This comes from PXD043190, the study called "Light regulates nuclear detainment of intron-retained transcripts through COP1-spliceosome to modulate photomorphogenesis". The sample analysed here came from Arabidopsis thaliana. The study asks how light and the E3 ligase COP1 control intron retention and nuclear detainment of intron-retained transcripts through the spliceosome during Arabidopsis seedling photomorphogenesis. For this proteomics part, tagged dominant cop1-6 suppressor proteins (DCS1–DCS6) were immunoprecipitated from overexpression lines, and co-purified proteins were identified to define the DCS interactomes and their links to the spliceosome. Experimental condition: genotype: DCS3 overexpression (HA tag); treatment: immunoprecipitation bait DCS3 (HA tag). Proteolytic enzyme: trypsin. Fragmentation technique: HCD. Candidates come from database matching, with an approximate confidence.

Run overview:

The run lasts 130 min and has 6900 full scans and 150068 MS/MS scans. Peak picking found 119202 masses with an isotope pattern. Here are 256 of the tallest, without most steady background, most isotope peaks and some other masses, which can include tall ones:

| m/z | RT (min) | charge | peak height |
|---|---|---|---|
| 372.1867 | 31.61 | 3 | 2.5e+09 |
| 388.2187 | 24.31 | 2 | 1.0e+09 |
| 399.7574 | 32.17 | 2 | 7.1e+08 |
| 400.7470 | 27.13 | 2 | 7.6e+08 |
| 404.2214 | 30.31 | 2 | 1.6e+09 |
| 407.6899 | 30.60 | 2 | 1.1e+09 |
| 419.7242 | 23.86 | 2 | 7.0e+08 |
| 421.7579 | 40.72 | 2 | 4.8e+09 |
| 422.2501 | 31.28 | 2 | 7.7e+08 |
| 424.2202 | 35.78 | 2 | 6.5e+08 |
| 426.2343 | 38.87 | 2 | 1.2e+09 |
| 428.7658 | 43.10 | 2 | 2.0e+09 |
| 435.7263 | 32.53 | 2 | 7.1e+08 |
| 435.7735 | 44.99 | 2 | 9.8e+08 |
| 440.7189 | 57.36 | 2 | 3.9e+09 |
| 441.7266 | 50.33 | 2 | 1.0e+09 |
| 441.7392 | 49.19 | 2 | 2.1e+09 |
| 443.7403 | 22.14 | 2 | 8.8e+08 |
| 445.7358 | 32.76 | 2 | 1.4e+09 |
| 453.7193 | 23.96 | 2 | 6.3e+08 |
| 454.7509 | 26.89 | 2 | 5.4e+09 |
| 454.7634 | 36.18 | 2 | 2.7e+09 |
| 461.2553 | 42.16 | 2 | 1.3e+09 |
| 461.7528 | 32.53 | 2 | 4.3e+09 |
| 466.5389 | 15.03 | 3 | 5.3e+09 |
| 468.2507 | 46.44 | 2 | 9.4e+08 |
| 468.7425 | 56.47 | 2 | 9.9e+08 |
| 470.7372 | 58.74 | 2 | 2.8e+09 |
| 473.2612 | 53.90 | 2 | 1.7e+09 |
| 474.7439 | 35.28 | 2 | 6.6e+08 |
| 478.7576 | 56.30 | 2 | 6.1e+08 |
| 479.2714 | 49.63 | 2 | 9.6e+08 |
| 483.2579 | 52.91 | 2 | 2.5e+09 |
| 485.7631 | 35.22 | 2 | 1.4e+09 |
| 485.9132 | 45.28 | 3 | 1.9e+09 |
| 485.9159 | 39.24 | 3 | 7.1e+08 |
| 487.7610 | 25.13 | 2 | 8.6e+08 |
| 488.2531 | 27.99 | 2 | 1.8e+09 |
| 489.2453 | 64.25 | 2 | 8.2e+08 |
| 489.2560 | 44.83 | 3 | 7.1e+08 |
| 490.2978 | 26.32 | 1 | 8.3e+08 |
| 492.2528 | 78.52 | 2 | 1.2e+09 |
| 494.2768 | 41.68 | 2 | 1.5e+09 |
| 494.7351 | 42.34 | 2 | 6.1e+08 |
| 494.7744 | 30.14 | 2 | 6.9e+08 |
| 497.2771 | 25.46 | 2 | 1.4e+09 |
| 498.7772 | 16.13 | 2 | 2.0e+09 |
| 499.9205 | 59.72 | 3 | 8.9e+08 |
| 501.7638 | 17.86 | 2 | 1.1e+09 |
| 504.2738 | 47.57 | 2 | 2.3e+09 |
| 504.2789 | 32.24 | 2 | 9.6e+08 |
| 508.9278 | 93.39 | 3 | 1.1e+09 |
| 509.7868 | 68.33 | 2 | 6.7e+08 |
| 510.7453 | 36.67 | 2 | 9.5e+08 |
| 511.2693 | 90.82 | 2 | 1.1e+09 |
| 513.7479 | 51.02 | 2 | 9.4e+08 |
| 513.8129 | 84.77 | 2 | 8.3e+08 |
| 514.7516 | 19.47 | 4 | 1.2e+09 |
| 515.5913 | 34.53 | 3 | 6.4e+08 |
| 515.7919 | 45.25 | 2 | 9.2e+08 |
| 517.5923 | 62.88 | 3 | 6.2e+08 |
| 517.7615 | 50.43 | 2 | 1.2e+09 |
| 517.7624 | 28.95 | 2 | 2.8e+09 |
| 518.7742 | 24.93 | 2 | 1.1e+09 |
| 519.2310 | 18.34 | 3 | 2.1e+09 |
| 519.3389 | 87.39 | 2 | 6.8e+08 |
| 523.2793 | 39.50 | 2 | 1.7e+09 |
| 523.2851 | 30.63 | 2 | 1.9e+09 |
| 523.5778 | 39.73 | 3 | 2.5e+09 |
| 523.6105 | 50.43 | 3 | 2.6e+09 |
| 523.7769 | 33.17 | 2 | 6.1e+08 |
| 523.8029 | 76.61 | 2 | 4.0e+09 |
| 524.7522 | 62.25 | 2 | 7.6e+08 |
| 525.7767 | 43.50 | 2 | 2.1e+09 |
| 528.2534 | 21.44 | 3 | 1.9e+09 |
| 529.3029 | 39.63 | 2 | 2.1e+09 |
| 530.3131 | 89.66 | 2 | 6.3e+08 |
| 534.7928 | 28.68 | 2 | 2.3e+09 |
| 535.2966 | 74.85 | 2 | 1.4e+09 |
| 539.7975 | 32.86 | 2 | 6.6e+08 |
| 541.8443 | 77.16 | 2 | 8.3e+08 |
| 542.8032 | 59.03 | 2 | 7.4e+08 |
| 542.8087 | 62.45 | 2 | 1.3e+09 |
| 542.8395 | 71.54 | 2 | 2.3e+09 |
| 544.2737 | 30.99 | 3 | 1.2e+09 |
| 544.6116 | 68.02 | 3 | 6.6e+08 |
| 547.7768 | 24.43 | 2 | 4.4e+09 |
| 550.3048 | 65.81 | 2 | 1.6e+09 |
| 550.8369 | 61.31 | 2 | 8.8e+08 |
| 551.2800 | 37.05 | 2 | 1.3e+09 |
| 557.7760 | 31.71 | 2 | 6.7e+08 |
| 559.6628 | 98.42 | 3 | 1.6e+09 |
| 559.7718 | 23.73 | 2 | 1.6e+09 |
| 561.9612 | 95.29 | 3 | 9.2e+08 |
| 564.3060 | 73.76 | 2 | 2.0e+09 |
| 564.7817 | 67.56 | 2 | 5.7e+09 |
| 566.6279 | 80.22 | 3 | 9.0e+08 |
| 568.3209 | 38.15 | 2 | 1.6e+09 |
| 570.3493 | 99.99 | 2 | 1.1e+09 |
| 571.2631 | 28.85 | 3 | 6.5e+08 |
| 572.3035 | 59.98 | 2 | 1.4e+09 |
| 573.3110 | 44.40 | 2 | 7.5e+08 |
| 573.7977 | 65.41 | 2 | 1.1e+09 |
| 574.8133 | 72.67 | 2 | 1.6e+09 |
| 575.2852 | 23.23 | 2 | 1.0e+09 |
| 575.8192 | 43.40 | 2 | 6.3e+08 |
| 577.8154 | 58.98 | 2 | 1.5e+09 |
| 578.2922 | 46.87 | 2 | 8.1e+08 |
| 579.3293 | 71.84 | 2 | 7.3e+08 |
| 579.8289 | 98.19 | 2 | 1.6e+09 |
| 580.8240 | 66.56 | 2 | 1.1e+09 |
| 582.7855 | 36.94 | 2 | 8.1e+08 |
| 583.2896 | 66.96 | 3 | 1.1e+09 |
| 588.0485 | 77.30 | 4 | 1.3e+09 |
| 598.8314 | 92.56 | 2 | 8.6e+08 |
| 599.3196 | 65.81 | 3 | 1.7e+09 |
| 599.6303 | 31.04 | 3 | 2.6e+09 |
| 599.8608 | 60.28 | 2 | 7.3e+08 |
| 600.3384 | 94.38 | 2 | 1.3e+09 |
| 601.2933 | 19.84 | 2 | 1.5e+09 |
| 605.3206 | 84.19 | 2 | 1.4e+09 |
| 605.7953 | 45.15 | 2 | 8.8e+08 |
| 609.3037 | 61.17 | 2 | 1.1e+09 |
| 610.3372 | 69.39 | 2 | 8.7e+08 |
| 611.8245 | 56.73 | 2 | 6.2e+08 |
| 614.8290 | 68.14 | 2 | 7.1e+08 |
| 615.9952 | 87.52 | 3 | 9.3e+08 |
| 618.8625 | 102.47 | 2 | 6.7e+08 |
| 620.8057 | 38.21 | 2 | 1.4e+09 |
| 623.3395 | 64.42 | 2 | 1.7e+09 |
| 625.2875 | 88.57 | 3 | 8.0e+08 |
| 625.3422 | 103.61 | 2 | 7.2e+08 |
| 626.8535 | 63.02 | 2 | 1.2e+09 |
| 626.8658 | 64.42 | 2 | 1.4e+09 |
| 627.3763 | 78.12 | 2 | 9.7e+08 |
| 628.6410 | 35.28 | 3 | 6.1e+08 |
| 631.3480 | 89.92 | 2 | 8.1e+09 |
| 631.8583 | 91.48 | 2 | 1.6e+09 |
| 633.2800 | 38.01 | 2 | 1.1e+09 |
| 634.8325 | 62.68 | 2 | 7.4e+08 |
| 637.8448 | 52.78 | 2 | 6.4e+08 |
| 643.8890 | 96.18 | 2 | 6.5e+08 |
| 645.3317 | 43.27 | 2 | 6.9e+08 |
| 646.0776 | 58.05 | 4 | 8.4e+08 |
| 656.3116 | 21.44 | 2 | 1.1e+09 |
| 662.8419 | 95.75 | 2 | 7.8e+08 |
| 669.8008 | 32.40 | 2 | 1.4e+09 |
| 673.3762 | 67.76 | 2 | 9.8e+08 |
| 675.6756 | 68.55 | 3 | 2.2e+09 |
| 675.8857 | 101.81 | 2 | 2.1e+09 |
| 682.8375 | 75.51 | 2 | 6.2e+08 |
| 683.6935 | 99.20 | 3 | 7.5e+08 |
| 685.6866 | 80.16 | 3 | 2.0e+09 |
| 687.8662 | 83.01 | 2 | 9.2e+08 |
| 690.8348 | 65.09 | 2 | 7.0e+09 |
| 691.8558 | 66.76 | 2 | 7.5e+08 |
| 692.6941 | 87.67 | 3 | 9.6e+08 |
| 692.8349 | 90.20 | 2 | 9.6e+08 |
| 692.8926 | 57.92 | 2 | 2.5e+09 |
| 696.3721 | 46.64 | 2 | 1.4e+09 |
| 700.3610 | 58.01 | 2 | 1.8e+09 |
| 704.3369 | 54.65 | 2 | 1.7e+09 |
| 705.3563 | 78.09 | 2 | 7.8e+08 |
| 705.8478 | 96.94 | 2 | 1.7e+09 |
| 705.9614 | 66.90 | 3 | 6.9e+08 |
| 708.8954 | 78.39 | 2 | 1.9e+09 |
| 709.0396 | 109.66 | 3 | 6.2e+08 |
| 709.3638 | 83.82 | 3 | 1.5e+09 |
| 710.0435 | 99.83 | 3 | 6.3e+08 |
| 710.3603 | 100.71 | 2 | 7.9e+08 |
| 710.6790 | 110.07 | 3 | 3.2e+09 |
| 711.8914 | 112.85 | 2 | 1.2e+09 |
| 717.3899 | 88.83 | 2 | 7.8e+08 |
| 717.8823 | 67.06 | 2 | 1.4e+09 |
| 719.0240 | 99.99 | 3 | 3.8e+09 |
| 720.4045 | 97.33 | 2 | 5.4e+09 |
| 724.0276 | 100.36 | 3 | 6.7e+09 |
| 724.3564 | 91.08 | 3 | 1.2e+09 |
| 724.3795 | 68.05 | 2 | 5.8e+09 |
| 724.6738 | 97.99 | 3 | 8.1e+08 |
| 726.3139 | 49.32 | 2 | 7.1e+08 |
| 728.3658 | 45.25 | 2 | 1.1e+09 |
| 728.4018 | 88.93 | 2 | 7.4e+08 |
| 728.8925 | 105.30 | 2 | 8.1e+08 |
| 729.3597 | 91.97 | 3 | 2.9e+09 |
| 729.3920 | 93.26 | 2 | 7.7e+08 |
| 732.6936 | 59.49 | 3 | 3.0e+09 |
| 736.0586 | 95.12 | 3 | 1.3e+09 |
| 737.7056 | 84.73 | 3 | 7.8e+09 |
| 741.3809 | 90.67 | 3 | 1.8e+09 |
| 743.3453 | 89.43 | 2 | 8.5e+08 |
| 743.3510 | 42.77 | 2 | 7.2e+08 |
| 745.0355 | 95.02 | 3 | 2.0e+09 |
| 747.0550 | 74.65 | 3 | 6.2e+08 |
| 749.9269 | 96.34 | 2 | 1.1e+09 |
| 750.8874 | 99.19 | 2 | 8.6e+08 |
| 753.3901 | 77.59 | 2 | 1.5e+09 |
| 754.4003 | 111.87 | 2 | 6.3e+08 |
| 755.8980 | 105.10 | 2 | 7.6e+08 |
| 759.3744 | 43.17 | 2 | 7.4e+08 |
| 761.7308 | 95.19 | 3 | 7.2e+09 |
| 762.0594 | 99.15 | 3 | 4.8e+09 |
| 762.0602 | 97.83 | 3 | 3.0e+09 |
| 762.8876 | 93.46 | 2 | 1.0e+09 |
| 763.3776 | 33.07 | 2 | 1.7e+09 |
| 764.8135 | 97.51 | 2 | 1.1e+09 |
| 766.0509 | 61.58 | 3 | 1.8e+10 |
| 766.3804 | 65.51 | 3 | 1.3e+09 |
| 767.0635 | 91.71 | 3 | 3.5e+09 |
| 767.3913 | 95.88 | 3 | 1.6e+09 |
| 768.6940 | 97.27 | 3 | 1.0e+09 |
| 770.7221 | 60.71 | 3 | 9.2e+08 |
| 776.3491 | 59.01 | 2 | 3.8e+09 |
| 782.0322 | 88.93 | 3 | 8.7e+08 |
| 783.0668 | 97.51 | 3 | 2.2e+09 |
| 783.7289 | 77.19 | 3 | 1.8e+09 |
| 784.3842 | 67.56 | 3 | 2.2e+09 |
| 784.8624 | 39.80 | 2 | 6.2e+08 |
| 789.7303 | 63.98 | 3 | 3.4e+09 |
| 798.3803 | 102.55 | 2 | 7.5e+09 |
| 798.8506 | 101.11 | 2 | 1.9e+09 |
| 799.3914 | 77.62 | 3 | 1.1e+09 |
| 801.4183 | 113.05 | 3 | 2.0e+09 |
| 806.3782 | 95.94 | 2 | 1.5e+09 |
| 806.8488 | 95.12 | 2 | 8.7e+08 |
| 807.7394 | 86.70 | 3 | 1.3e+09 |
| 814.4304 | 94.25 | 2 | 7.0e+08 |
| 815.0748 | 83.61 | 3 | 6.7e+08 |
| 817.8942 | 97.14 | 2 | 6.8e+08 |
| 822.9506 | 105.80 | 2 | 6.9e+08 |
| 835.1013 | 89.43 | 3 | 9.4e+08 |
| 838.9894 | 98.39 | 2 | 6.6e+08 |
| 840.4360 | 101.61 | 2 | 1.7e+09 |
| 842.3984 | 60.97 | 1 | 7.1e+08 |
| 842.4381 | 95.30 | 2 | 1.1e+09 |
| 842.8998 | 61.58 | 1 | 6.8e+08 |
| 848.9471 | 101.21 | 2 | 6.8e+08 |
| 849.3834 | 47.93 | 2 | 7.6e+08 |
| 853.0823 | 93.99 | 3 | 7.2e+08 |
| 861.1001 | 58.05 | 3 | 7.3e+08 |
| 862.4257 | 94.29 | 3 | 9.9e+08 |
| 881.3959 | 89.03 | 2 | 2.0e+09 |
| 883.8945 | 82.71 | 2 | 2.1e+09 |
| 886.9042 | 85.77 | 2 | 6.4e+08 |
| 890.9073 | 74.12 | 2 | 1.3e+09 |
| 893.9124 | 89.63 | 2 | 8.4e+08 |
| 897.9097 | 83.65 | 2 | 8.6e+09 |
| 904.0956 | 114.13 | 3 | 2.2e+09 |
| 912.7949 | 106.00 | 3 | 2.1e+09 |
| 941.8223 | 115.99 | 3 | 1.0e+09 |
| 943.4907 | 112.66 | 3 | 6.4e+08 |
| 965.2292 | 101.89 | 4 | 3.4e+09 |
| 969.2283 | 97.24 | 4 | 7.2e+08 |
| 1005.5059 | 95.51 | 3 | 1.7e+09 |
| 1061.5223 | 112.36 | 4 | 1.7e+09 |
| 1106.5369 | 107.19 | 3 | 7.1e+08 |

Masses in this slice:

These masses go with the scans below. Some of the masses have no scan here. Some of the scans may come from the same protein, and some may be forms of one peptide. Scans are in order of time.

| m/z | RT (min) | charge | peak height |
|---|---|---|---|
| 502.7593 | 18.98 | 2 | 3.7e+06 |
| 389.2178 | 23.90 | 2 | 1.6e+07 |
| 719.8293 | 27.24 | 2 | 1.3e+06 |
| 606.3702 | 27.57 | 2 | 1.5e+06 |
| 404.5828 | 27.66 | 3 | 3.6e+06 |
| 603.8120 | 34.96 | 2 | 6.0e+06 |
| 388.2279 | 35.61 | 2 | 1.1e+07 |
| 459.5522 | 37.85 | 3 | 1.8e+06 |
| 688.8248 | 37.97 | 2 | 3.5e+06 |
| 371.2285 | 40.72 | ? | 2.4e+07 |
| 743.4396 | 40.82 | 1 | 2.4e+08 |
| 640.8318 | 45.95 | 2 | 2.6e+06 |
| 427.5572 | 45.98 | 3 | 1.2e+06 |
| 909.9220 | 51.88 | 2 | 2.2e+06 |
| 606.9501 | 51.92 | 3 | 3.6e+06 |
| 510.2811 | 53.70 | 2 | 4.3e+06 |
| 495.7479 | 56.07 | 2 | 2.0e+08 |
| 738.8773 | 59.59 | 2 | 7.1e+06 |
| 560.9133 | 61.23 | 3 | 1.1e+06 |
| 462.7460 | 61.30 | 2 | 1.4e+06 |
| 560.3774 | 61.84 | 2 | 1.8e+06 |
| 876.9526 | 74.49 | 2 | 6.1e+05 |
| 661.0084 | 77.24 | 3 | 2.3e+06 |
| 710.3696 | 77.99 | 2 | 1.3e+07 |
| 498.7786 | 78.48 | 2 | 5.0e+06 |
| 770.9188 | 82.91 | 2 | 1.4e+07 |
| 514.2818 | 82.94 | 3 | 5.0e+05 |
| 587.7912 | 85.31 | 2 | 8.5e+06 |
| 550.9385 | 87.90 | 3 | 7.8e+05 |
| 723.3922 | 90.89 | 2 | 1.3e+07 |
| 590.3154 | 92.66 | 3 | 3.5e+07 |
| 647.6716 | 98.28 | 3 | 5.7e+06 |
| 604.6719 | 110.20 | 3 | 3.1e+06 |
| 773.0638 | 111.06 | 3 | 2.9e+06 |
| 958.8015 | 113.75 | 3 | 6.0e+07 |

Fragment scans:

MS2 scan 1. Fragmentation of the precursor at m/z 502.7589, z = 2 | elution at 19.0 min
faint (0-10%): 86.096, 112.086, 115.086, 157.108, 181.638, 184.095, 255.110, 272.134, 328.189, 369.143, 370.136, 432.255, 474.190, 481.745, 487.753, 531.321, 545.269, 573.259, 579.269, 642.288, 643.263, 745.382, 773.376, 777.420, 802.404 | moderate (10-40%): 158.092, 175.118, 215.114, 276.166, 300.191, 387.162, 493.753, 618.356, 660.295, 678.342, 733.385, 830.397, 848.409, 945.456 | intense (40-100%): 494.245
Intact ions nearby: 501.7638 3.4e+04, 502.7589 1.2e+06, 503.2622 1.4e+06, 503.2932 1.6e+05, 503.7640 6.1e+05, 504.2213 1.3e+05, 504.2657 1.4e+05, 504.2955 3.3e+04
Interpreted peaks: 86.10 is immonium L/I; 112.09 is immonium R-NH3; 157.11 is y1-H2O; 158.09 is y1-NH3; 175.12 is y1; 215.11 is y2-NH3; 255.11 is b2-NH3; 272.13 is b2; 300.19 is SVL internal; 493.75 is p-H2O++; 494.25 is p-NH3++; 545.27 is b5; 733.39 is y7; 745.38 is a7; 773.38 is b7; 802.40 is a8; 830.40 is b8; 848.41 is y8
Potential peptides:
#1 RDSSVLDGR (confidence 0.75)
#2 RDSSVDLGR (confidence 0.10)
The order of two neighbouring residues is in doubt.

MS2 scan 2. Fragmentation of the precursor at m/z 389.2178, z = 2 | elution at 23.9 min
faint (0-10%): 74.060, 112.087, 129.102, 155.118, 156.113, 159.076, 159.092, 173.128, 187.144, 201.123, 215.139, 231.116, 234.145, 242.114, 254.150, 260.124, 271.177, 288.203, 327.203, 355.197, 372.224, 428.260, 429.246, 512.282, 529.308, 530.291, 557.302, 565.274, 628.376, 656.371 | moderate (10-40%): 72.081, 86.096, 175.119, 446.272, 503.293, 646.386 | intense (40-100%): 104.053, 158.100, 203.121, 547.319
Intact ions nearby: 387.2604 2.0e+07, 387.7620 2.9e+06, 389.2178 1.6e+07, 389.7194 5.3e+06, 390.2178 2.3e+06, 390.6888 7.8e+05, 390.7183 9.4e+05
Interpreted peaks: 72.08 is immonium V; 74.06 is immonium T; 86.10 is immonium L/I; 104.05 is immonium M; 112.09 is immonium R-NH3; 159.08 is TG internal; 173.13 is VT-CO internal; 175.12 is y1; 187.14 is TL-CO internal; 201.12 is VT internal; 203.12 is a2; 215.14 is TL internal; 231.12 is b2; 242.11 is TGT-H2O internal; 260.12 is TGT internal; 271.18 is y2-NH3; 288.20 is y2; 372.22 is y3-NH3; 428.26 is y4-H2O; 429.25 is y4-NH3; 446.27 is y4; 529.31 is y5-H2O; 530.29 is y5-NH3; 547.32 is y5; 628.38 is y6-H2O; 646.39 is y6
Potential peptides:
#1 MVTGTLR (confidence 0.98)

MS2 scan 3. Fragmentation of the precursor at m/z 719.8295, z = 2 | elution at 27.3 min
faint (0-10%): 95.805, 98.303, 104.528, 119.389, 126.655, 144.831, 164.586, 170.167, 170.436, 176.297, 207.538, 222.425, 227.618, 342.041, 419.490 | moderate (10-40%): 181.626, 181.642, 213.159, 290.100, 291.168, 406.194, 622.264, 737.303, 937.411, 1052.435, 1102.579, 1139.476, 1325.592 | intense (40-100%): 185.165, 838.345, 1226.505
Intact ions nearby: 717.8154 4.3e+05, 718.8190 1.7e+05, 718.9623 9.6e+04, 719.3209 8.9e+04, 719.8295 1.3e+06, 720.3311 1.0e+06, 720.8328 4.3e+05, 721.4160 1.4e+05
Interpreted peaks: 185.17 is a2; 213.16 is b2; 290.10 is SSD internal; 291.17 is y3; 406.19 is y4; 622.26 is y6; 737.30 is y7; 838.35 is y8; 937.41 is y9; 1052.44 is y10; 1139.48 is y11; 1226.51 is y12; 1325.59 is y13
Potential peptides:
#1 LVSSDVTDSEN[Deamidated]GSK (confidence 0.99)

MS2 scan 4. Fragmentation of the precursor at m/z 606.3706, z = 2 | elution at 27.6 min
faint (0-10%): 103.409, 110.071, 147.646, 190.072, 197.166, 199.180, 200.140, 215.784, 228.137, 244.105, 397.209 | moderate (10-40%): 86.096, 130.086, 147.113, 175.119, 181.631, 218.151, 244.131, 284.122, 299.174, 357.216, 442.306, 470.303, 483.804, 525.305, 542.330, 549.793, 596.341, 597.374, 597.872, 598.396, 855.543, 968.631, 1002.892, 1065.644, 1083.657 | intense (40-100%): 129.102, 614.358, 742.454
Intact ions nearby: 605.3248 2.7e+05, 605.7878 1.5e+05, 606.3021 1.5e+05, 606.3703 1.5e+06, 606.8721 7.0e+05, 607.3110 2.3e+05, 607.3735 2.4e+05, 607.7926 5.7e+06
Interpreted peaks: 86.10 is immonium L/I; 129.10 is y1-H2O; 130.09 is y1-NH3; 147.11 is y1; 200.14 is y2-H2O; 218.15 is y2; 244.13 is b2; 299.17 is y6-NH3++; 357.22 is b3; 397.21 is PGEI internal; 442.31 is a4; 470.30 is b4; 542.33 is y10++; 596.34 is y6-H2O; 597.37 is p-H2O++; 597.87 is p-NH3++; 598.40 is b5; 614.36 is y6; 742.45 is y7; 855.54 is y8; 968.63 is y9; 1065.64 is b10; 1083.66 is y10
Potential peptides:
#1 KDLIKPGEIAK (confidence 0.99)

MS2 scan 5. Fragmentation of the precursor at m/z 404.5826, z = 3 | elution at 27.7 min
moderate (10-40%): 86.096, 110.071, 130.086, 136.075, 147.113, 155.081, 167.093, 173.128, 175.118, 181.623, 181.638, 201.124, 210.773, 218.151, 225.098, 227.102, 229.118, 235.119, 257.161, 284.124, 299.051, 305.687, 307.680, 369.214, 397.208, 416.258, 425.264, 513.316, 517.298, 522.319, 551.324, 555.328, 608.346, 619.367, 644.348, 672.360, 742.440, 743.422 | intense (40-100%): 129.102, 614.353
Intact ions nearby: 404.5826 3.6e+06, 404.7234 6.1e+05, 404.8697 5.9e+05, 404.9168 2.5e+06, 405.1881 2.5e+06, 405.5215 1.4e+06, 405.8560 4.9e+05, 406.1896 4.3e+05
The same neutral mass as scan 4, in a different charge state and at about the same time. Recurring here: that scan's y1, y2, y6 and y7.
Interpreted peaks: 86.10 is immonium L/I; 129.10 is y1-H2O; 130.09 is y1-NH3; 147.11 is y1; 201.12 is y2-NH3; 218.15 is y2; 227.10 is b2-NH3; 284.12 is PGE internal; 307.68 is y6++; 397.21 is PGEI internal; 517.30 is y5; 614.35 is y6; 742.44 is y7
Potential peptides:
#1 KDLIKPGEIAK (confidence 0.99)

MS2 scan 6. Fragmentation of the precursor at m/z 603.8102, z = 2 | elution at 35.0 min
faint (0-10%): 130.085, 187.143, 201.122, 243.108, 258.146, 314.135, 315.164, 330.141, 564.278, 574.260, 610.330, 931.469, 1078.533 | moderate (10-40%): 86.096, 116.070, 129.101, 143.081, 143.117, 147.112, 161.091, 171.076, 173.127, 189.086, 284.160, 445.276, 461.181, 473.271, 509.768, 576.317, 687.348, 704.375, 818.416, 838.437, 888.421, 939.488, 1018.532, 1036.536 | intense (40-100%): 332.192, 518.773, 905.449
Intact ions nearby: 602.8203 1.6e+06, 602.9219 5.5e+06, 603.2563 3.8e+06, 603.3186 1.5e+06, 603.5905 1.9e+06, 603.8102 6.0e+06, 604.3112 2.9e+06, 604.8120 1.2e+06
Interpreted peaks: 86.10 is immonium L/I; 129.10 is y1-H2O; 130.09 is y1-NH3; 147.11 is y1; 161.09 is a2; 171.08 is b2-H2O; 173.13 is LS-CO internal; 189.09 is b2; 201.12 is LS internal; 243.11 is NQ internal; 258.15 is y2-NH3; 284.16 is b3-H2O; 315.16 is y3-NH3; 330.14 is SNQ internal; 332.19 is y3; 445.28 is y4; 461.18 is SNQM internal; 509.77 is y9++; 576.32 is y5; 687.35 is y6-NH3; 704.38 is y6; 818.42 is y7; 888.42 is y8-NH3; 905.45 is y8; 1018.53 is y9
Potential peptides:
#1 STLSNQMIGQK (confidence 0.99)

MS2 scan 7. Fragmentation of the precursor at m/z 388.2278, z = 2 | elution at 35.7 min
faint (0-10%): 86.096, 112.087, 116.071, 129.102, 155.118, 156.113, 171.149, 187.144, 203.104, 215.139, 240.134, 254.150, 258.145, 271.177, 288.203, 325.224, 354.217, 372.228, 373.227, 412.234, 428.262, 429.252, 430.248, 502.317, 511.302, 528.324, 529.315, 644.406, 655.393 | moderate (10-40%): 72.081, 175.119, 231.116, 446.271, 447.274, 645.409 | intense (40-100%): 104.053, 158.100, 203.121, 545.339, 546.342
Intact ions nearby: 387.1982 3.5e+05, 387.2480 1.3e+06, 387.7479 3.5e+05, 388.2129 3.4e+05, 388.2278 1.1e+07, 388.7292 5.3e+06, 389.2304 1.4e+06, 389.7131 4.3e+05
Interpreted peaks: 72.08 is immonium V; 86.10 is immonium L/I; 104.05 is immonium M; 112.09 is immonium R-NH3; 175.12 is y1; 187.14 is TL-CO internal; 203.12 is a2; 215.14 is TL internal; 231.12 is b2; 240.13 is VGT-H2O internal; 258.15 is VGT internal; 271.18 is y2-NH3; 288.20 is y2; 372.23 is y3-NH3; 428.26 is y4-H2O; 446.27 is y4; 545.34 is y5; 644.41 is y6
Potential peptides:
#1 MVVGTLR (confidence 0.98)

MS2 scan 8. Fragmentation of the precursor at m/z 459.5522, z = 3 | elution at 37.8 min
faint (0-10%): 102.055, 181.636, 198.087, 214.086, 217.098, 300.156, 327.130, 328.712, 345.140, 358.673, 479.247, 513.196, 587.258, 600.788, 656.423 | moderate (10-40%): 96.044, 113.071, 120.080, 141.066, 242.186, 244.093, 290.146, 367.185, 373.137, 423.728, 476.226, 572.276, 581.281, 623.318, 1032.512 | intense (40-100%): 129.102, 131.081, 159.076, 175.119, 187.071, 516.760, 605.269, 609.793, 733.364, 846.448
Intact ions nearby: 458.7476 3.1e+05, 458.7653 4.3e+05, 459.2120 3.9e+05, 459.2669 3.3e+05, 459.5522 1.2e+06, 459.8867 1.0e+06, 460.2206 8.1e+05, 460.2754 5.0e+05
Interpreted peaks: 102.06 is immonium E; 131.08 is a2; 141.07 is b2-H2O; 159.08 is b2; 175.12 is y1; 187.07 is GE internal; 198.09 is b3-H2O; 242.19 is LK internal; 244.09 is GEG internal; 290.15 is y2; 300.16 is GEL internal; 327.13 is b4-H2O; 345.14 is b4; 358.67 is y5-NH3++; 367.19 is y5++; 373.14 is GEGE internal; 423.73 is y6++; 476.23 is y3; 479.25 is y7-H2O++; 513.20 is b6-H2O; 516.76 is y8++; 572.28 is y9-H2O++; 581.28 is y9++; 587.26 is y4-H2O; 600.79 is y10-H2O++; 605.27 is y4; 609.79 is y10++; 733.36 is y5; 846.45 is y6; 1032.51 is y8
Potential peptides:
#1 GTGEGELKEWDR (confidence 0.99)

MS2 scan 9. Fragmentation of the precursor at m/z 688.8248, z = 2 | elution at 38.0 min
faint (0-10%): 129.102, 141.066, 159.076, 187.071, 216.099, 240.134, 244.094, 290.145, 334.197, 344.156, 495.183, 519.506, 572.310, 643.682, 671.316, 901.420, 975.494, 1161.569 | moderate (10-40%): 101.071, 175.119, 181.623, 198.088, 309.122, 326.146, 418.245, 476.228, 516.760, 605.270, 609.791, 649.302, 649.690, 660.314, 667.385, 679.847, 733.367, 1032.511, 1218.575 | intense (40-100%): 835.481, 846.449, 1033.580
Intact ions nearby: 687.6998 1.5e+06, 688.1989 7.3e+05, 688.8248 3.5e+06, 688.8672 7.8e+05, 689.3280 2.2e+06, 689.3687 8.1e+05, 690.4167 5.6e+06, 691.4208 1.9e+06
The same neutral mass as scan 8, at another charge and at about the same time. Shared peaks include that scan's y2, y3, y4, y5, y6, y8, y8++ and y10++.
Interpreted peaks: 141.07 is b2-H2O; 159.08 is b2; 175.12 is y1; 187.07 is GE internal; 198.09 is b3-H2O; 216.10 is b3; 244.09 is GEG internal; 290.15 is y2; 476.23 is y3; 516.76 is y8++; 605.27 is y4; 609.79 is y10++; 660.31 is y11++; 733.37 is y5; 846.45 is y6; 901.42 is b9; 975.49 is y7; 1032.51 is y8; 1161.57 is y9; 1218.58 is y10
Potential peptides:
#1 GTGEGELKEWDR (confidence 0.99)

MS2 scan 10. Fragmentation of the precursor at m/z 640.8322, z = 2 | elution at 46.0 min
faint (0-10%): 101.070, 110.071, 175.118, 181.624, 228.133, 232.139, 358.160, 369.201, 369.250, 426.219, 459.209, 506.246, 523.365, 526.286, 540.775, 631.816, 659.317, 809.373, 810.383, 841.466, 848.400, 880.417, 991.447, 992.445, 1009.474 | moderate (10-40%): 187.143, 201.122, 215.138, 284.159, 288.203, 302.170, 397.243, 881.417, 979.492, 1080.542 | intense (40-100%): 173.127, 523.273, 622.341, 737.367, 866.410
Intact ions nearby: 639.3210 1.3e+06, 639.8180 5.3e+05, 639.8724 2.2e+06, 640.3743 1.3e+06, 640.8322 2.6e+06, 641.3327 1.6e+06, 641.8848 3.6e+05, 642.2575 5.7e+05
Interpreted peaks: 110.07 is immonium H; 173.13 is a2; 175.12 is y1; 187.14 is LT-CO internal; 201.12 is b2; 215.14 is LT internal; 232.14 is y2; 284.16 is b3-H2O; 302.17 is b3; 358.16 is LED internal; 369.20 is y3; 397.24 is b4-H2O; 426.22 is y4; 459.21 is TLED internal; 506.25 is y5-NH3; 523.27 is y5; 526.29 is b5-H2O; 540.78 is y10++; 622.34 is y6; 659.32 is b6; 737.37 is y7; 848.40 is y8-H2O; 866.41 is y8; 979.49 is y9; 1080.54 is y10
Potential peptides:
#1 SLTLEDVPGHGR (confidence 0.99)

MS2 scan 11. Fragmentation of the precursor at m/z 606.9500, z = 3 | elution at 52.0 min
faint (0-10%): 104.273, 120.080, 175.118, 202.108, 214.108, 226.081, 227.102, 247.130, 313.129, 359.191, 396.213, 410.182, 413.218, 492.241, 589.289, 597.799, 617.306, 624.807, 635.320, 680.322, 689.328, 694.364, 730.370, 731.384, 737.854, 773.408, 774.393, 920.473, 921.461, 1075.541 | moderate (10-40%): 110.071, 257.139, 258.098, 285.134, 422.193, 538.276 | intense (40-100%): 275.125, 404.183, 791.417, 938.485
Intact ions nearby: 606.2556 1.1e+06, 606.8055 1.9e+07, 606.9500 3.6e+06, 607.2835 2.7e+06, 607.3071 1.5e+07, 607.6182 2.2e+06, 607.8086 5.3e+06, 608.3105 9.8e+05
Interpreted peaks: 120.08 is immonium F; 226.08 is b2-H2O; 359.19 is y3; 492.24 is y12+++; 624.81 is y10++; 680.32 is y11-H2O++; 689.33 is y11++; 730.37 is y6; 737.85 is y12++
Potential peptides:
#1 ENTPEFEELEKNPDK (confidence 0.90)

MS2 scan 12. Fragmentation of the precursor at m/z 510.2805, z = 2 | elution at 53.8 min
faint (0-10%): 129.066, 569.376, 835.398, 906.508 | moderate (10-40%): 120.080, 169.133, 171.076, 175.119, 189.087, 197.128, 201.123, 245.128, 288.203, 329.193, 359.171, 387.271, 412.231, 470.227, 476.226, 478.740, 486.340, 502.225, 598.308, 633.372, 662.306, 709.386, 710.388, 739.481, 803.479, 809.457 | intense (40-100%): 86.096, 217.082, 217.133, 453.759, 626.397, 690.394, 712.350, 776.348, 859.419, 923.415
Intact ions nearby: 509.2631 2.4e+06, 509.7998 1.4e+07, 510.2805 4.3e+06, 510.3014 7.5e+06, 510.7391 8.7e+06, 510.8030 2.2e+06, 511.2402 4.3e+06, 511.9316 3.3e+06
Interpreted peaks: 86.10 is immonium L/I; 175.12 is y1; 189.09 is a2; 217.08 is b2; 288.20 is y2; 387.27 is y3; 470.23 is b5-CH4SO; 486.34 is y4; 569.38 is y5-CH4SO; 626.40 is y6-CH4SO; 633.37 is y5; 690.39 is y6; 739.48 is y7-CH4SO; 803.48 is y7
Potential peptides:
#1 TDIGM[Oxidation]VVIR (confidence 0.99)

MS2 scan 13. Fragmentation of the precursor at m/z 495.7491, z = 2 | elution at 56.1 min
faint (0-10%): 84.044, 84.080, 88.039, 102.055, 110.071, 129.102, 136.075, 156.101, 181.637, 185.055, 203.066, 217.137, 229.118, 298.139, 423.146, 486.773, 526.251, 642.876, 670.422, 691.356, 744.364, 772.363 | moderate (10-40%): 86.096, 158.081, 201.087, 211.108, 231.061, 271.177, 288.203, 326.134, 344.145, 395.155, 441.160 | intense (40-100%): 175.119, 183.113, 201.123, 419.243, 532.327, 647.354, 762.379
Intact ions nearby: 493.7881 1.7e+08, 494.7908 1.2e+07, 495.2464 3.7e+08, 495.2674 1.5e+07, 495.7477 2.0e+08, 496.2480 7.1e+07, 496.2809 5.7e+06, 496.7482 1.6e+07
Interpreted peaks: 84.04 is immonium E-H2O; 86.10 is immonium L/I; 88.04 is immonium D; 102.06 is a1; 175.12 is y1; 201.12 is a2; 203.07 is DD-CO internal; 211.11 is b2-H2O; 229.12 is b2; 231.06 is DD internal; 271.18 is y2-NH3; 288.20 is y2; 326.13 is b3-H2O; 344.15 is b3; 419.24 is y3; 441.16 is b4-H2O; 532.33 is y4; 647.35 is y5; 744.36 is y6-H2O; 762.38 is y6
Potential peptides:
#1 EVDDLMIR (confidence 0.99)

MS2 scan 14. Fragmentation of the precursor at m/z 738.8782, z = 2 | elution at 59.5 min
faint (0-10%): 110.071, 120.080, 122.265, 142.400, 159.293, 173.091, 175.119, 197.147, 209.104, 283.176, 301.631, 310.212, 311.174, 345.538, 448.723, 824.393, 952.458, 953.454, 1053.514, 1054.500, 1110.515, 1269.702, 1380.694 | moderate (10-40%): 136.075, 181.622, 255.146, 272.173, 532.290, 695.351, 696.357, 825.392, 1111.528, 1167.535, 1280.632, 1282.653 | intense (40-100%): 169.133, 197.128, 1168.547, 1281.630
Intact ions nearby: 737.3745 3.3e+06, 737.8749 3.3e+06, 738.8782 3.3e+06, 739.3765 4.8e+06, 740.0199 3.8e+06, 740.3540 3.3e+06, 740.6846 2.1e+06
Interpreted peaks: 136.08 is immonium Y; 169.13 is a2; 175.12 is y1; 197.13 is b2; 255.15 is y2-NH3; 272.17 is y2; 310.21 is b3; 532.29 is y4; 695.35 is y5; 824.39 is y6; 952.46 is y7; 1053.51 is y8; 1110.52 is y9; 1167.54 is y10; 1280.63 is y11
Potential peptides:
#1 PVLGGTQEYPYPR (confidence 0.99)

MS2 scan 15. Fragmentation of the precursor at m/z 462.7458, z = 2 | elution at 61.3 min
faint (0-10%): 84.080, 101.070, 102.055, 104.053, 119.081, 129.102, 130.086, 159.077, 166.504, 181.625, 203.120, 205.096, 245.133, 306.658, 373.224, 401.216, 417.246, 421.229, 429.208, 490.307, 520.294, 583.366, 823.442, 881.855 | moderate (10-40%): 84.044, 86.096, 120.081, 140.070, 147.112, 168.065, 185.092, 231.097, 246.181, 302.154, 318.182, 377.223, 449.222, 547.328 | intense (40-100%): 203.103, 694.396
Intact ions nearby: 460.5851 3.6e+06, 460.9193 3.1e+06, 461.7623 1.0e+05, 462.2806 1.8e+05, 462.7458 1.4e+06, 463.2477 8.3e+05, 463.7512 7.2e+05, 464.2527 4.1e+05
Interpreted peaks: 84.04 is immonium E-H2O; 84.08 is immonium K-NH3; 86.10 is immonium L/I; 102.06 is immonium E; 104.05 is immonium M; 120.08 is immonium F; 129.10 is y1-H2O; 130.09 is y1-NH3; 147.11 is y1; 203.10 is a2; 205.10 is FG internal; 231.10 is b2; 245.13 is LM internal; 246.18 is y2; 302.15 is GLM internal; 318.18 is FGL internal; 377.22 is y3; 449.22 is FGLM internal; 490.31 is y4; 547.33 is y5; 694.40 is y6; 823.44 is y7
Potential peptides:
#1 TEFGLMVK (confidence 0.99)

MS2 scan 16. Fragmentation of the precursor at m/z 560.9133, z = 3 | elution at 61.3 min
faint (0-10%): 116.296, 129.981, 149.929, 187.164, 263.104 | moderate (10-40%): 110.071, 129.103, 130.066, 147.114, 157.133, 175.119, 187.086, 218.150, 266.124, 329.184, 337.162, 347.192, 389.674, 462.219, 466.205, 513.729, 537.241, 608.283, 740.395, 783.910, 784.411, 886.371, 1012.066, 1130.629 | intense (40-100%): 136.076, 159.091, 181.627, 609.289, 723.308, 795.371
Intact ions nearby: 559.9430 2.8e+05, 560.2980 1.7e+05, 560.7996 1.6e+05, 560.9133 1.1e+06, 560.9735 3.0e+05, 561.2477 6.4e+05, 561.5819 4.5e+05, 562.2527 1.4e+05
Interpreted peaks: 110.07 is immonium H; 129.10 is y1-H2O; 136.08 is immonium Y; 147.11 is y1; 159.09 is immonium W; 218.15 is y2; 263.10 is FD internal; 266.12 is b3; 329.18 is y3-H2O; 337.16 is b4; 347.19 is y3; 389.67 is y6-NH3++; 462.22 is y4; 466.21 is b5; 537.24 is b6; 608.28 is b7; 609.29 is y5; 723.31 is b8; 795.37 is y6; 886.37 is b9
Potential peptides:
#1 AGHAEAADYWFDEAK (confidence 0.99)

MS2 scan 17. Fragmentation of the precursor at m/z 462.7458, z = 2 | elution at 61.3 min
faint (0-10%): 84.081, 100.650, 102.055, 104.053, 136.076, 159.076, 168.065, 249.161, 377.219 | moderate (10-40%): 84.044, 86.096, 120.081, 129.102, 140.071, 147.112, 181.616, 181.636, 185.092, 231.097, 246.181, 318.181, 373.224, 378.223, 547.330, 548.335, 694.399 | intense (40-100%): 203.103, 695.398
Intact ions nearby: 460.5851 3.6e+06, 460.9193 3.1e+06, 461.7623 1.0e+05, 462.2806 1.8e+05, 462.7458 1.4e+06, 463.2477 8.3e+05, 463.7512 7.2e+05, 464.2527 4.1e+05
Same precursor as scan 15 and at about the same time. Shared peaks include that scan's b2, y1, y2, y3, y5 and y6.
Interpreted peaks: 84.04 is immonium E-H2O; 84.08 is immonium K-NH3; 86.10 is immonium L/I; 102.06 is immonium E; 104.05 is immonium M; 120.08 is immonium F; 129.10 is y1-H2O; 147.11 is y1; 203.10 is a2; 231.10 is b2; 246.18 is y2; 318.18 is FGL internal; 377.22 is y3; 547.33 is y5; 694.40 is y6
Potential peptides:
#1 TEFGLMVK (confidence 0.99)

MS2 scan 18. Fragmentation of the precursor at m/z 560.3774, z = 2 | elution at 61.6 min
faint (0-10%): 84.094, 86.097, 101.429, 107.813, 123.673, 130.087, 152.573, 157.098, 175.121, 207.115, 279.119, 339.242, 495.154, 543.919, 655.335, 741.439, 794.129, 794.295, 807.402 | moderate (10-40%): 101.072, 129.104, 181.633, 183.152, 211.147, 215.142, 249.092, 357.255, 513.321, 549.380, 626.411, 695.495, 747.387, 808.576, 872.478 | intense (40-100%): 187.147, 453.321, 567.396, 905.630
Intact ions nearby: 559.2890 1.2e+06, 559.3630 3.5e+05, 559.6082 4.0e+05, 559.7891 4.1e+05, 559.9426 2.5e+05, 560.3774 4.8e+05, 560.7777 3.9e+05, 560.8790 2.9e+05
Interpreted peaks: no ion series assigned
Potential peptides: no peptide assigned

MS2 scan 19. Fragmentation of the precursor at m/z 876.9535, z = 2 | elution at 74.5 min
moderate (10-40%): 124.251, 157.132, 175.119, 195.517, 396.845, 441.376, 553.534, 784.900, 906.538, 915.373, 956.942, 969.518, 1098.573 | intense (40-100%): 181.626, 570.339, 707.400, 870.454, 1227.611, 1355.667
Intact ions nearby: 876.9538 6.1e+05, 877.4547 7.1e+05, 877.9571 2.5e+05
Interpreted peaks: 157.13 is a2; 175.12 is y1; 570.34 is y5; 707.40 is y6; 784.90 is y14++; 870.45 is y7; 969.52 is y8; 1098.57 is y9; 1227.61 is y10; 1355.67 is y11
Potential peptides:
#1 AIGGVQEEVYHPNALR (confidence 0.99)

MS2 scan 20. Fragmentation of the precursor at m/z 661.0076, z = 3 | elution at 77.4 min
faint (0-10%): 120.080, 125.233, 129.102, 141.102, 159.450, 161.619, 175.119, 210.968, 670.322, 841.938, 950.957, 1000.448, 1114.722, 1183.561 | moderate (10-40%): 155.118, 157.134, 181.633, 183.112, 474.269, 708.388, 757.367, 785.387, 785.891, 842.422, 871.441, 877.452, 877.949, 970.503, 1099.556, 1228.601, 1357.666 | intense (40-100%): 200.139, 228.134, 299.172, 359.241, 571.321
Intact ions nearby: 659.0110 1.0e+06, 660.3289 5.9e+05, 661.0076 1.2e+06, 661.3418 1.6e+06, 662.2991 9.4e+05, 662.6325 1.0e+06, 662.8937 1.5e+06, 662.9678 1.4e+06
Interpreted peaks: 175.12 is y1; 200.14 is a2; 228.13 is b2; 299.17 is b3; 359.24 is y3; 474.27 is y4; 571.32 is y5; 670.32 is y11-NH3++; 708.39 is y6; 785.39 is y14++; 785.89 is y14++ isotope; 841.94 is y15++; 871.44 is y7; 877.45 is y16++; 877.95 is y16++ isotope; 970.50 is y8; 1099.56 is y9; 1228.60 is y10
Potential peptides:
#1 NIAIGGVQEEVYHPN[Deamidated]ALR (confidence 0.99)

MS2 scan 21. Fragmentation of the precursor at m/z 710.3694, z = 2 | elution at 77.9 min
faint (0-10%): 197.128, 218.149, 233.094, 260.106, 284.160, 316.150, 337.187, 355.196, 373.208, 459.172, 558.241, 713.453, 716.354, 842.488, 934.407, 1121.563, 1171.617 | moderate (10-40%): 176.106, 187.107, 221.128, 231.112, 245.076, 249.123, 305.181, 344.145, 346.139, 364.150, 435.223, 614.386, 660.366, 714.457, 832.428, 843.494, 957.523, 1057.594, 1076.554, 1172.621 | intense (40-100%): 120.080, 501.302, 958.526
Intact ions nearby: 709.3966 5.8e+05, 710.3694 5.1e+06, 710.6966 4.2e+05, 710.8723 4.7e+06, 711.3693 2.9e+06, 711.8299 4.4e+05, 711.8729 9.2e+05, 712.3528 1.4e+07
Interpreted peaks: 120.08 is immonium F; 187.11 is VS internal; 197.13 is PV internal; 218.15 is y2; 221.13 is a2; 231.11 is b2-H2O; 245.08 is DE internal; 249.12 is b2; 284.16 is PVS internal; 305.18 is y3; 316.15 is TDV internal; 344.15 is VDE internal; 346.14 is b3-H2O; 355.20 is PVSA internal; 364.15 is b3; 459.17 is DVDE internal; 501.30 is y5; 614.39 is y6; 713.45 is y7; 842.49 is y8; 957.52 is y9; 1171.62 is y11
Potential peptides:
#1 FTDVDEVIPVSAK (confidence 0.99)

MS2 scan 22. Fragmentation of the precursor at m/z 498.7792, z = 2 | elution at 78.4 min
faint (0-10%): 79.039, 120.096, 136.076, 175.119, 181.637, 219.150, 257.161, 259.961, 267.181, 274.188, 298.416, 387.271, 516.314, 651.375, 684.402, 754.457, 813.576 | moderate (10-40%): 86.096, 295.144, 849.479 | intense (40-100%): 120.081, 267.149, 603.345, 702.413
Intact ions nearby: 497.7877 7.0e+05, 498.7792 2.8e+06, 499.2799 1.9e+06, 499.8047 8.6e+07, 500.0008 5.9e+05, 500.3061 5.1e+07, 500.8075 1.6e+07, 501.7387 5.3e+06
Interpreted peaks: 86.10 is immonium L/I; 120.08 is immonium F; 175.12 is y1; 257.16 is y2-NH3; 267.15 is a2; 274.19 is y2; 295.14 is b2; 387.27 is y3; 516.31 is y4; 603.35 is y5; 684.40 is y6-H2O; 702.41 is y6; 849.48 is y7
Potential peptides:
#1 FFVSEIVR (confidence 0.99)

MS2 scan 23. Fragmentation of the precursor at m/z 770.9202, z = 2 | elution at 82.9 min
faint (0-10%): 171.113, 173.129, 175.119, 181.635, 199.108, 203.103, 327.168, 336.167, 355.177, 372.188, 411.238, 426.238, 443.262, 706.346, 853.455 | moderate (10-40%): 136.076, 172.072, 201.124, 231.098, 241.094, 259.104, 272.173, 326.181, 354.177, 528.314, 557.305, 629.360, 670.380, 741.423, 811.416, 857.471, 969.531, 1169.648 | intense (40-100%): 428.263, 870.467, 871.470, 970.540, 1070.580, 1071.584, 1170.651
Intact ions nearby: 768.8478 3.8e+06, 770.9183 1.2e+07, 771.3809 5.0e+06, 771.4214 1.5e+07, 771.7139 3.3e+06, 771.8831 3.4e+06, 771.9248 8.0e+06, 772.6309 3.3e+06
Interpreted peaks: 172.07 is b2; 173.13 is SI-CO internal; 175.12 is y1; 201.12 is SI internal; 241.09 is b3-H2O; 259.10 is b3; 354.18 is b4-H2O; 372.19 is b4; 411.24 is y4-NH3; 428.26 is y4; 557.31 is y5; 670.38 is y6; 741.42 is y7; 870.47 is y8; 969.53 is y9; 1070.58 is y10; 1169.65 is y11
Potential peptides:
#1 GNSIVTVEALEPVGR (confidence 0.99)

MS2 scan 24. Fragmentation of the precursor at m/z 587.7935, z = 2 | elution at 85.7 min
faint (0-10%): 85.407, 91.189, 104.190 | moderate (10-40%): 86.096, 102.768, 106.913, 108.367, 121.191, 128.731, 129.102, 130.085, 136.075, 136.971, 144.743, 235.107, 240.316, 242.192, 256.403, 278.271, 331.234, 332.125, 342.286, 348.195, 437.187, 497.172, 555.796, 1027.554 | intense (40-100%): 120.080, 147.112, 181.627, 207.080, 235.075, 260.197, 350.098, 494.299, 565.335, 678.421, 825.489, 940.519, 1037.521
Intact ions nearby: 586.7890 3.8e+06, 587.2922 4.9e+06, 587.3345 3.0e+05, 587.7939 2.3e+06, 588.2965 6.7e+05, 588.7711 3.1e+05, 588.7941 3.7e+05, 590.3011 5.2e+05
Interpreted peaks: 86.10 is immonium L/I; 120.08 is immonium F; 129.10 is y1-H2O; 130.09 is y1-NH3; 136.08 is immonium Y; 147.11 is y1; 207.08 is a2; 235.08 is b2; 235.11 is AY internal; 260.20 is y2; 331.23 is y3; 348.20 is LAY internal; 350.10 is b3; 494.30 is y4; 497.17 is b4; 555.80 is p-CH4SO++; 565.34 is y5; 678.42 is y6; 825.49 is y7; 940.52 is y8; 1027.55 is y9
Potential peptides:
#1 M[Oxidation]SDFLAYALK (confidence 0.99)

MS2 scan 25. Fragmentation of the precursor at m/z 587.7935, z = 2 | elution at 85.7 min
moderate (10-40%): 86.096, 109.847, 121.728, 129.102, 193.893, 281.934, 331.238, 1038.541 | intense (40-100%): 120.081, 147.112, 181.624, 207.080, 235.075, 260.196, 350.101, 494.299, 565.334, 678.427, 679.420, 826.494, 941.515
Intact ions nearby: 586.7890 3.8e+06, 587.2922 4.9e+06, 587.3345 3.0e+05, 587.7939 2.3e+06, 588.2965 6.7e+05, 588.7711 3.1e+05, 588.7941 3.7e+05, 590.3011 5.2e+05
The same precursor as scan 24 and at about the same time. The peaks in common include scan 24's b2, b3, y1, y2, y3, y4, y5 and y6.
Interpreted peaks: 86.10 is immonium L/I; 120.08 is immonium F; 129.10 is y1-H2O; 147.11 is y1; 207.08 is a2; 235.08 is b2; 260.20 is y2; 331.24 is y3; 350.10 is b3; 494.30 is y4; 565.33 is y5; 678.43 is y6
Potential peptides:
#1 M[Oxidation]SDFLAYALK (confidence 0.99)

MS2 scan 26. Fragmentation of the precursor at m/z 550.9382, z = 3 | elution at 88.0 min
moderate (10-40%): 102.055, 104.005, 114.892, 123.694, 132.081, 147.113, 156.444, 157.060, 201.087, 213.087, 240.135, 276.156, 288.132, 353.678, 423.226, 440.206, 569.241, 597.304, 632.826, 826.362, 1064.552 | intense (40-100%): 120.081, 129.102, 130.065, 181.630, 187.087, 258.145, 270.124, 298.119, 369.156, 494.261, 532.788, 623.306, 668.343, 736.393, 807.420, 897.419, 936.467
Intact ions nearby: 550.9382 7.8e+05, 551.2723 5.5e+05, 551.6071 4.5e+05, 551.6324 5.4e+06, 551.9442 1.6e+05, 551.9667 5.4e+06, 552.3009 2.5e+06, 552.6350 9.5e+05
Interpreted peaks: 102.06 is a1; 120.08 is immonium F; 129.10 is y1-H2O; 147.11 is y1; 201.09 is AE internal; 258.15 is y2-H2O; 276.16 is y2; 288.13 is a2; 298.12 is b2-H2O; 369.16 is b3-H2O; 423.23 is y3; 494.26 is y4; 532.79 is y9++; 569.24 is b5-H2O; 597.30 is y10++; 623.31 is y5; 632.83 is y11++; 668.34 is y12++; 736.39 is y6; 807.42 is y7; 826.36 is b7-H2O; 897.42 is b8-H2O; 936.47 is y8; 1064.55 is y9
Potential peptides:
#1 EWAAEKEALEAFEK (confidence 0.99)

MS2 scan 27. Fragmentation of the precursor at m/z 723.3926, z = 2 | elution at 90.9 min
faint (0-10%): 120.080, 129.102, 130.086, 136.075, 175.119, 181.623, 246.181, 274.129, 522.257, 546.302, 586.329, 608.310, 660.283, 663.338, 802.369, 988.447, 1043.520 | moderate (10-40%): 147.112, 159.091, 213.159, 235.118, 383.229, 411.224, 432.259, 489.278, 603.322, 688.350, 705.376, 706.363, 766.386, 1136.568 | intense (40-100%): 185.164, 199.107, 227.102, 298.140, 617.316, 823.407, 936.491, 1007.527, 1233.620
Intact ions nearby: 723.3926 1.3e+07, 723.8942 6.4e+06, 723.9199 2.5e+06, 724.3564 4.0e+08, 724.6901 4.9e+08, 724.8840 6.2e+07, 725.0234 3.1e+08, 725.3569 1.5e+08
Interpreted peaks: 129.10 is y1-H2O; 130.09 is y1-NH3; 136.08 is immonium Y; 147.11 is y1; 159.09 is immonium W; 185.16 is a2; 199.11 is PE-CO internal; 213.16 is b2; 227.10 is PE internal; 246.18 is y2; 298.14 is PEA internal; 411.22 is PEAL internal; 432.26 is y3; 546.30 is y4; 603.32 is y5; 608.31 is y11-H2O++; 617.32 is y11++; 766.39 is y6; 823.41 is y7; 936.49 is y8; 1007.53 is y9; 1136.57 is y10; 1233.62 is y11
Potential peptides:
#1 LVPEALGYGNWVK (confidence 0.99)

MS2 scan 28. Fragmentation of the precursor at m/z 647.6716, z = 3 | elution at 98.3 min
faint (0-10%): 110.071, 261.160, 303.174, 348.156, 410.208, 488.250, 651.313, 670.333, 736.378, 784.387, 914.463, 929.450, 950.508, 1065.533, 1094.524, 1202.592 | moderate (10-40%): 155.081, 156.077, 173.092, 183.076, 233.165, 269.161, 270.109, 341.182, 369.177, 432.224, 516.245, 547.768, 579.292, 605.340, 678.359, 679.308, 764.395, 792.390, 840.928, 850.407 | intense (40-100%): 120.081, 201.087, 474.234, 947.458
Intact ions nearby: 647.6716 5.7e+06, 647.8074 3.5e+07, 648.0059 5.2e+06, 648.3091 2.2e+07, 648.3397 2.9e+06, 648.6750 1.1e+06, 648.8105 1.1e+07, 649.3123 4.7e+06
Interpreted peaks: 110.07 is immonium H; 120.08 is immonium F; 233.17 is a2; 261.16 is b2; 303.17 is y5++; 605.34 is y5; 670.33 is y11++; 736.38 is y6; 784.39 is y13++; 840.93 is y14++; 914.46 is y15++; 950.51 is y8; 1065.53 is y9; 1202.59 is y10
Potential peptides:
#1 LFILDHHDTLMPYLGR (confidence 0.99)

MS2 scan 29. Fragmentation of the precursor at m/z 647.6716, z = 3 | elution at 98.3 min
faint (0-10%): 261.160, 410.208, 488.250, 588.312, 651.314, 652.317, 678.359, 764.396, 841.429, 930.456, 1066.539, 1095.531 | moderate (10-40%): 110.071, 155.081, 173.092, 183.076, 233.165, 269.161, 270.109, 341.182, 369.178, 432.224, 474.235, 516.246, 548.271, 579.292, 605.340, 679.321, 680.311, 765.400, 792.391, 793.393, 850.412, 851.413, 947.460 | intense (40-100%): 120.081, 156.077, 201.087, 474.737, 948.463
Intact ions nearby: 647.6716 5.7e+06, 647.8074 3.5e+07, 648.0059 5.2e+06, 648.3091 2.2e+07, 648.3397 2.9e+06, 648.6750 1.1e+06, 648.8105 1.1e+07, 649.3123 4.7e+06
Interpreted peaks: 110.07 is immonium H; 120.08 is immonium F; 233.17 is a2; 261.16 is b2; 588.31 is y5-NH3; 605.34 is y5
Potential peptides:
#1 LFILDHHDTLMPYLGR (confidence 0.60)

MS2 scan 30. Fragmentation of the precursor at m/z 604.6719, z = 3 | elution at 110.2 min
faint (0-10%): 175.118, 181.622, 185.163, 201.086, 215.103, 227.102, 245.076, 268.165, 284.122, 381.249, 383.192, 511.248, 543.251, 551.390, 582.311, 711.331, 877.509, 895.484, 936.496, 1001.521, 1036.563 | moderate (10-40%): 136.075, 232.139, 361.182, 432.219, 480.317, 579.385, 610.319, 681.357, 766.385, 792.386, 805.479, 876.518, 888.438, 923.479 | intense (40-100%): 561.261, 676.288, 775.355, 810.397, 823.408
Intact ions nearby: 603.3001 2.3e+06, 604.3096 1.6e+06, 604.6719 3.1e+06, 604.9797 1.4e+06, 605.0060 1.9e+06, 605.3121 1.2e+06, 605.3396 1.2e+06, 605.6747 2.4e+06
Against scan 27, this peptide measures about 366.22 Da heavier. Shared peaks include that scan's y6, y7 and y8. Shifted by that mass: that scan's b2 to 579.39 (b6 here).
Interpreted peaks: 136.08 is immonium Y; 268.17 is PGI internal; 381.25 is PGIL internal; 480.32 is b5; 551.39 is a6; 579.39 is b6; 766.39 is y6; 805.48 is b8; 823.41 is y7; 876.52 is b9; 936.50 is y8
Potential peptides:
#1 VPGILVPEALGYGNWVK (confidence 0.90)

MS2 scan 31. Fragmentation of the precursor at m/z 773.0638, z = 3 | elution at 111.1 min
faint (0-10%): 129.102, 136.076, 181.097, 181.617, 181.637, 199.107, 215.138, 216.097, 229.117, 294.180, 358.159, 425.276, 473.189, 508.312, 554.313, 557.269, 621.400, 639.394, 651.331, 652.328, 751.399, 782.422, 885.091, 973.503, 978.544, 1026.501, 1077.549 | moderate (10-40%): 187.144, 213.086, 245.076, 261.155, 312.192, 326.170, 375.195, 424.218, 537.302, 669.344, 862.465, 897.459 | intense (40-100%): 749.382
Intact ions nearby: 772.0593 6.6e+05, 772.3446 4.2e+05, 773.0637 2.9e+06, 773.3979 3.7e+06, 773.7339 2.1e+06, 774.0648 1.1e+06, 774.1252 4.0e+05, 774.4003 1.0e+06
Interpreted peaks: 129.10 is y1-H2O; 136.08 is immonium Y; 181.10 is TP-H2O internal; 187.14 is a2; 199.11 is TP internal; 213.09 is PD internal; 215.14 is b2; 216.10 is SQ internal; 229.12 is DI internal; 245.08 is ED internal; 261.16 is y3; 294.18 is b3-H2O; 312.19 is b3; 326.17 is LPD internal; 358.16 is LED internal; 375.20 is y7++; 424.22 is y4; 425.28 is PTLL internal; 473.19 is EDID internal; 508.31 is b5-H2O; 537.30 is y5; 621.40 is b6-H2O; 652.33 is y6; 669.34 is PTLLED internal; 749.38 is y7; 862.47 is y8; 973.50 is y9-NH3; 978.54 is b9-H2O; 1077.55 is y10
Potential peptides:
#1 LTPTLLEDIDESQLPDIYGGK (confidence 0.90)

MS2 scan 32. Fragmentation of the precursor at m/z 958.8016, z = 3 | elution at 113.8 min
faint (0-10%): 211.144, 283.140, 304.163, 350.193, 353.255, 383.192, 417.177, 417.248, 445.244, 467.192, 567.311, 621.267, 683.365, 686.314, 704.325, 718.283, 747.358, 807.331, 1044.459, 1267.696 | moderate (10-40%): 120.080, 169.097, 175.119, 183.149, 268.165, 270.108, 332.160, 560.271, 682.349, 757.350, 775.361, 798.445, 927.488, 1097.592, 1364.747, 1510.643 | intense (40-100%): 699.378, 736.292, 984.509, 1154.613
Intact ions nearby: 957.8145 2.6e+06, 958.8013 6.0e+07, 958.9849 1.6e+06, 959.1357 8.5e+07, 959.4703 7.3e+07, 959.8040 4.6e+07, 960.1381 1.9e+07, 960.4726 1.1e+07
Interpreted peaks: 120.08 is immonium F; 169.10 is b2; 175.12 is y1; 183.15 is PL-CO internal; 211.14 is PL internal; 268.17 is PLG internal; 270.11 is PGD internal; 283.14 is PAN internal; 304.16 is y2; 332.16 is b3; 350.19 is y6++; 383.19 is DPLG internal; 417.18 is PGDF internal; 417.25 is y3; 445.24 is b4; 467.19 is DFGF internal; 560.27 is b5; 567.31 is PLGLGE internal; 621.27 is PGDFGF internal; 682.35 is y6-NH3; 686.31 is b7-H2O; 699.38 is y6; 704.33 is b7; 757.35 is b8-H2O; 775.36 is b8; 798.45 is y7; 927.49 is y8; 984.51 is y9; 1044.46 is b11; 1097.59 is y10; 1154.61 is y11; 1267.70 is y12; 1364.75 is y13; 1510.64 is b15
Potential peptides:
#1 PAYLDGSAPGDFGFDPLGLGEVPANLER (confidence 0.99)

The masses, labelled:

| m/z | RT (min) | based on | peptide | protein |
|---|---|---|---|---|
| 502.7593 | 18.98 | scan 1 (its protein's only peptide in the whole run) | RDSSVLDGR (uncertain) | NPF4.3, if the peptide is right (rests on one peptide) |
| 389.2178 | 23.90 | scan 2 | MVTGTLR | At2g23930 |
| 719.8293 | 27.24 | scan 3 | LVSSDVTDSEN[Deamidated]GSK | LOX1 |
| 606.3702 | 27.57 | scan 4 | KDLIKPGEIAK | At5g66470 |
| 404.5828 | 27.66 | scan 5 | KDLIKPGEIAK | At5g66470 |
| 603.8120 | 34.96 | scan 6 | STLSNQMIGQK | At5g66470 |
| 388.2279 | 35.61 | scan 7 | MVVGTLR | a variant or close relative of At2g23930 |
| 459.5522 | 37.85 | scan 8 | GTGEGELKEWDR | LOX1 |
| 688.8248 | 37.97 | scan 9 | GTGEGELKEWDR | LOX1 |
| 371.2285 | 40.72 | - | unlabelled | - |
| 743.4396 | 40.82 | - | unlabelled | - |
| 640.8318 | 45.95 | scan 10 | SLTLEDVPGHGR | LOX1 |
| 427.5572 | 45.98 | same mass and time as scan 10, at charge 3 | SLTLEDVPGHGR | LOX1 |
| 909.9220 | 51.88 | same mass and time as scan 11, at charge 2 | ENTPEFEELEKNPDK | LOX1 |
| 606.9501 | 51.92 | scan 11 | ENTPEFEELEKNPDK | LOX1 |
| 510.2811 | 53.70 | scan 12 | TDIGM[Oxidation]VVIR | At2g23930 |
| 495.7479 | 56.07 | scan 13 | EVDDLMIR | CRAL-TRIO domain-containing protein (A0A178W2W3) |
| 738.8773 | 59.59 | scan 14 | PVLGGTQEYPYPR | LOX1 |
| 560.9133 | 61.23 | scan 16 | AGHAEAADYWFDEAK | PPR4 |
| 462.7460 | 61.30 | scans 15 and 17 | TEFGLMVK | PPR4 |
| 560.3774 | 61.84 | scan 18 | unlabelled | - |
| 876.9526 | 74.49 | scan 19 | AIGGVQEEVYHPNALR | TIP1-2 |
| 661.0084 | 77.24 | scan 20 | NIAIGGVQEEVYHPN[Deamidated]ALR | TIP1-2 |
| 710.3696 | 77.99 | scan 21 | FTDVDEVIPVSAK | At5g66470 |
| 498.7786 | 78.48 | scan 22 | FFVSEIVR | At5g66470 |
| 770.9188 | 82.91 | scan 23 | GNSIVTVEALEPVGR | At2g23930 |
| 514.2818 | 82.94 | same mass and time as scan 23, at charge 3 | GNSIVTVEALEPVGR | At2g23930 |
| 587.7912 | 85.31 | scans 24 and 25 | M[Oxidation]SDFLAYALK | LOX1 |
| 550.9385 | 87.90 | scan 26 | EWAAEKEALEAFEK | LOX1 |
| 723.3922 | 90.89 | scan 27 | LVPEALGYGNWVK | LHCA1 |
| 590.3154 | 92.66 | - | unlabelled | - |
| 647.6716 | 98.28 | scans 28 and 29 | LFILDHHDTLMPYLGR | LOX1 |
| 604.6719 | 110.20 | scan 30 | VPGILVPEALGYGNWVK | LHCA1 |
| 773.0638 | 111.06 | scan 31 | LTPTLLEDIDESQLPDIYGGK | CRAL-TRIO domain-containing protein (A0A178W2W3) |
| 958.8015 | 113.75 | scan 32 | PAYLDGSAPGDFGFDPLGLGEVPANLER | LHCA1 |

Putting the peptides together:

- Scans 2, 7, 12 and 23: 4 peptides of Probable small nuclear ribonucleoprotein G (At2g23930, O82221) or of its close relatives.
- Scans 3, 8, 9, 10, 11, 14, 24, 25, 26 and 28: 8 peptides of Linoleate 9S-lipoxygenase 1 (LOX1, Q06327). These scans cover residues 58-71, 127-138, 187-198, 217-229, 269-278, 426-441, 739-753 and 792-805 of its 859 residues. Scan 29 may belong here too.
- Scans 4, 5, 6, 21 and 22: 4 peptides of GTPase ERA-like, chloroplastic (At5g66470, Q8VZ74). These scans cover residues 143-153, 250-260, 268-280 and 315-322 of its 427 residues.
- Scans 13 and 31: 2 peptides of CRAL-TRIO domain-containing protein (At1g01630, A0A178W2W3). These scans cover residues 47-54 and 226-246 of its 255 residues.
- Scans 15, 16 and 17: 2 peptides of Pentatricopeptide repeat-containing protein At5g04810, chloroplastic (PPR4, Q0WMY5). These scans cover residues 310-317 and 392-406 of its 952 residues.
- Scans 19 and 20: 2 peptides of Aquaporin TIP1-2 (TIP1-2, Q41963). These scans cover residues 5-22 of its 253 residues.
- Scans 27, 30 and 32: 3 peptides of Chlorophyll a-b binding protein 6, chloroplastic (LHCA1, Q01667). These scans cover residues 55-82 and 98-114 of its 241 residues.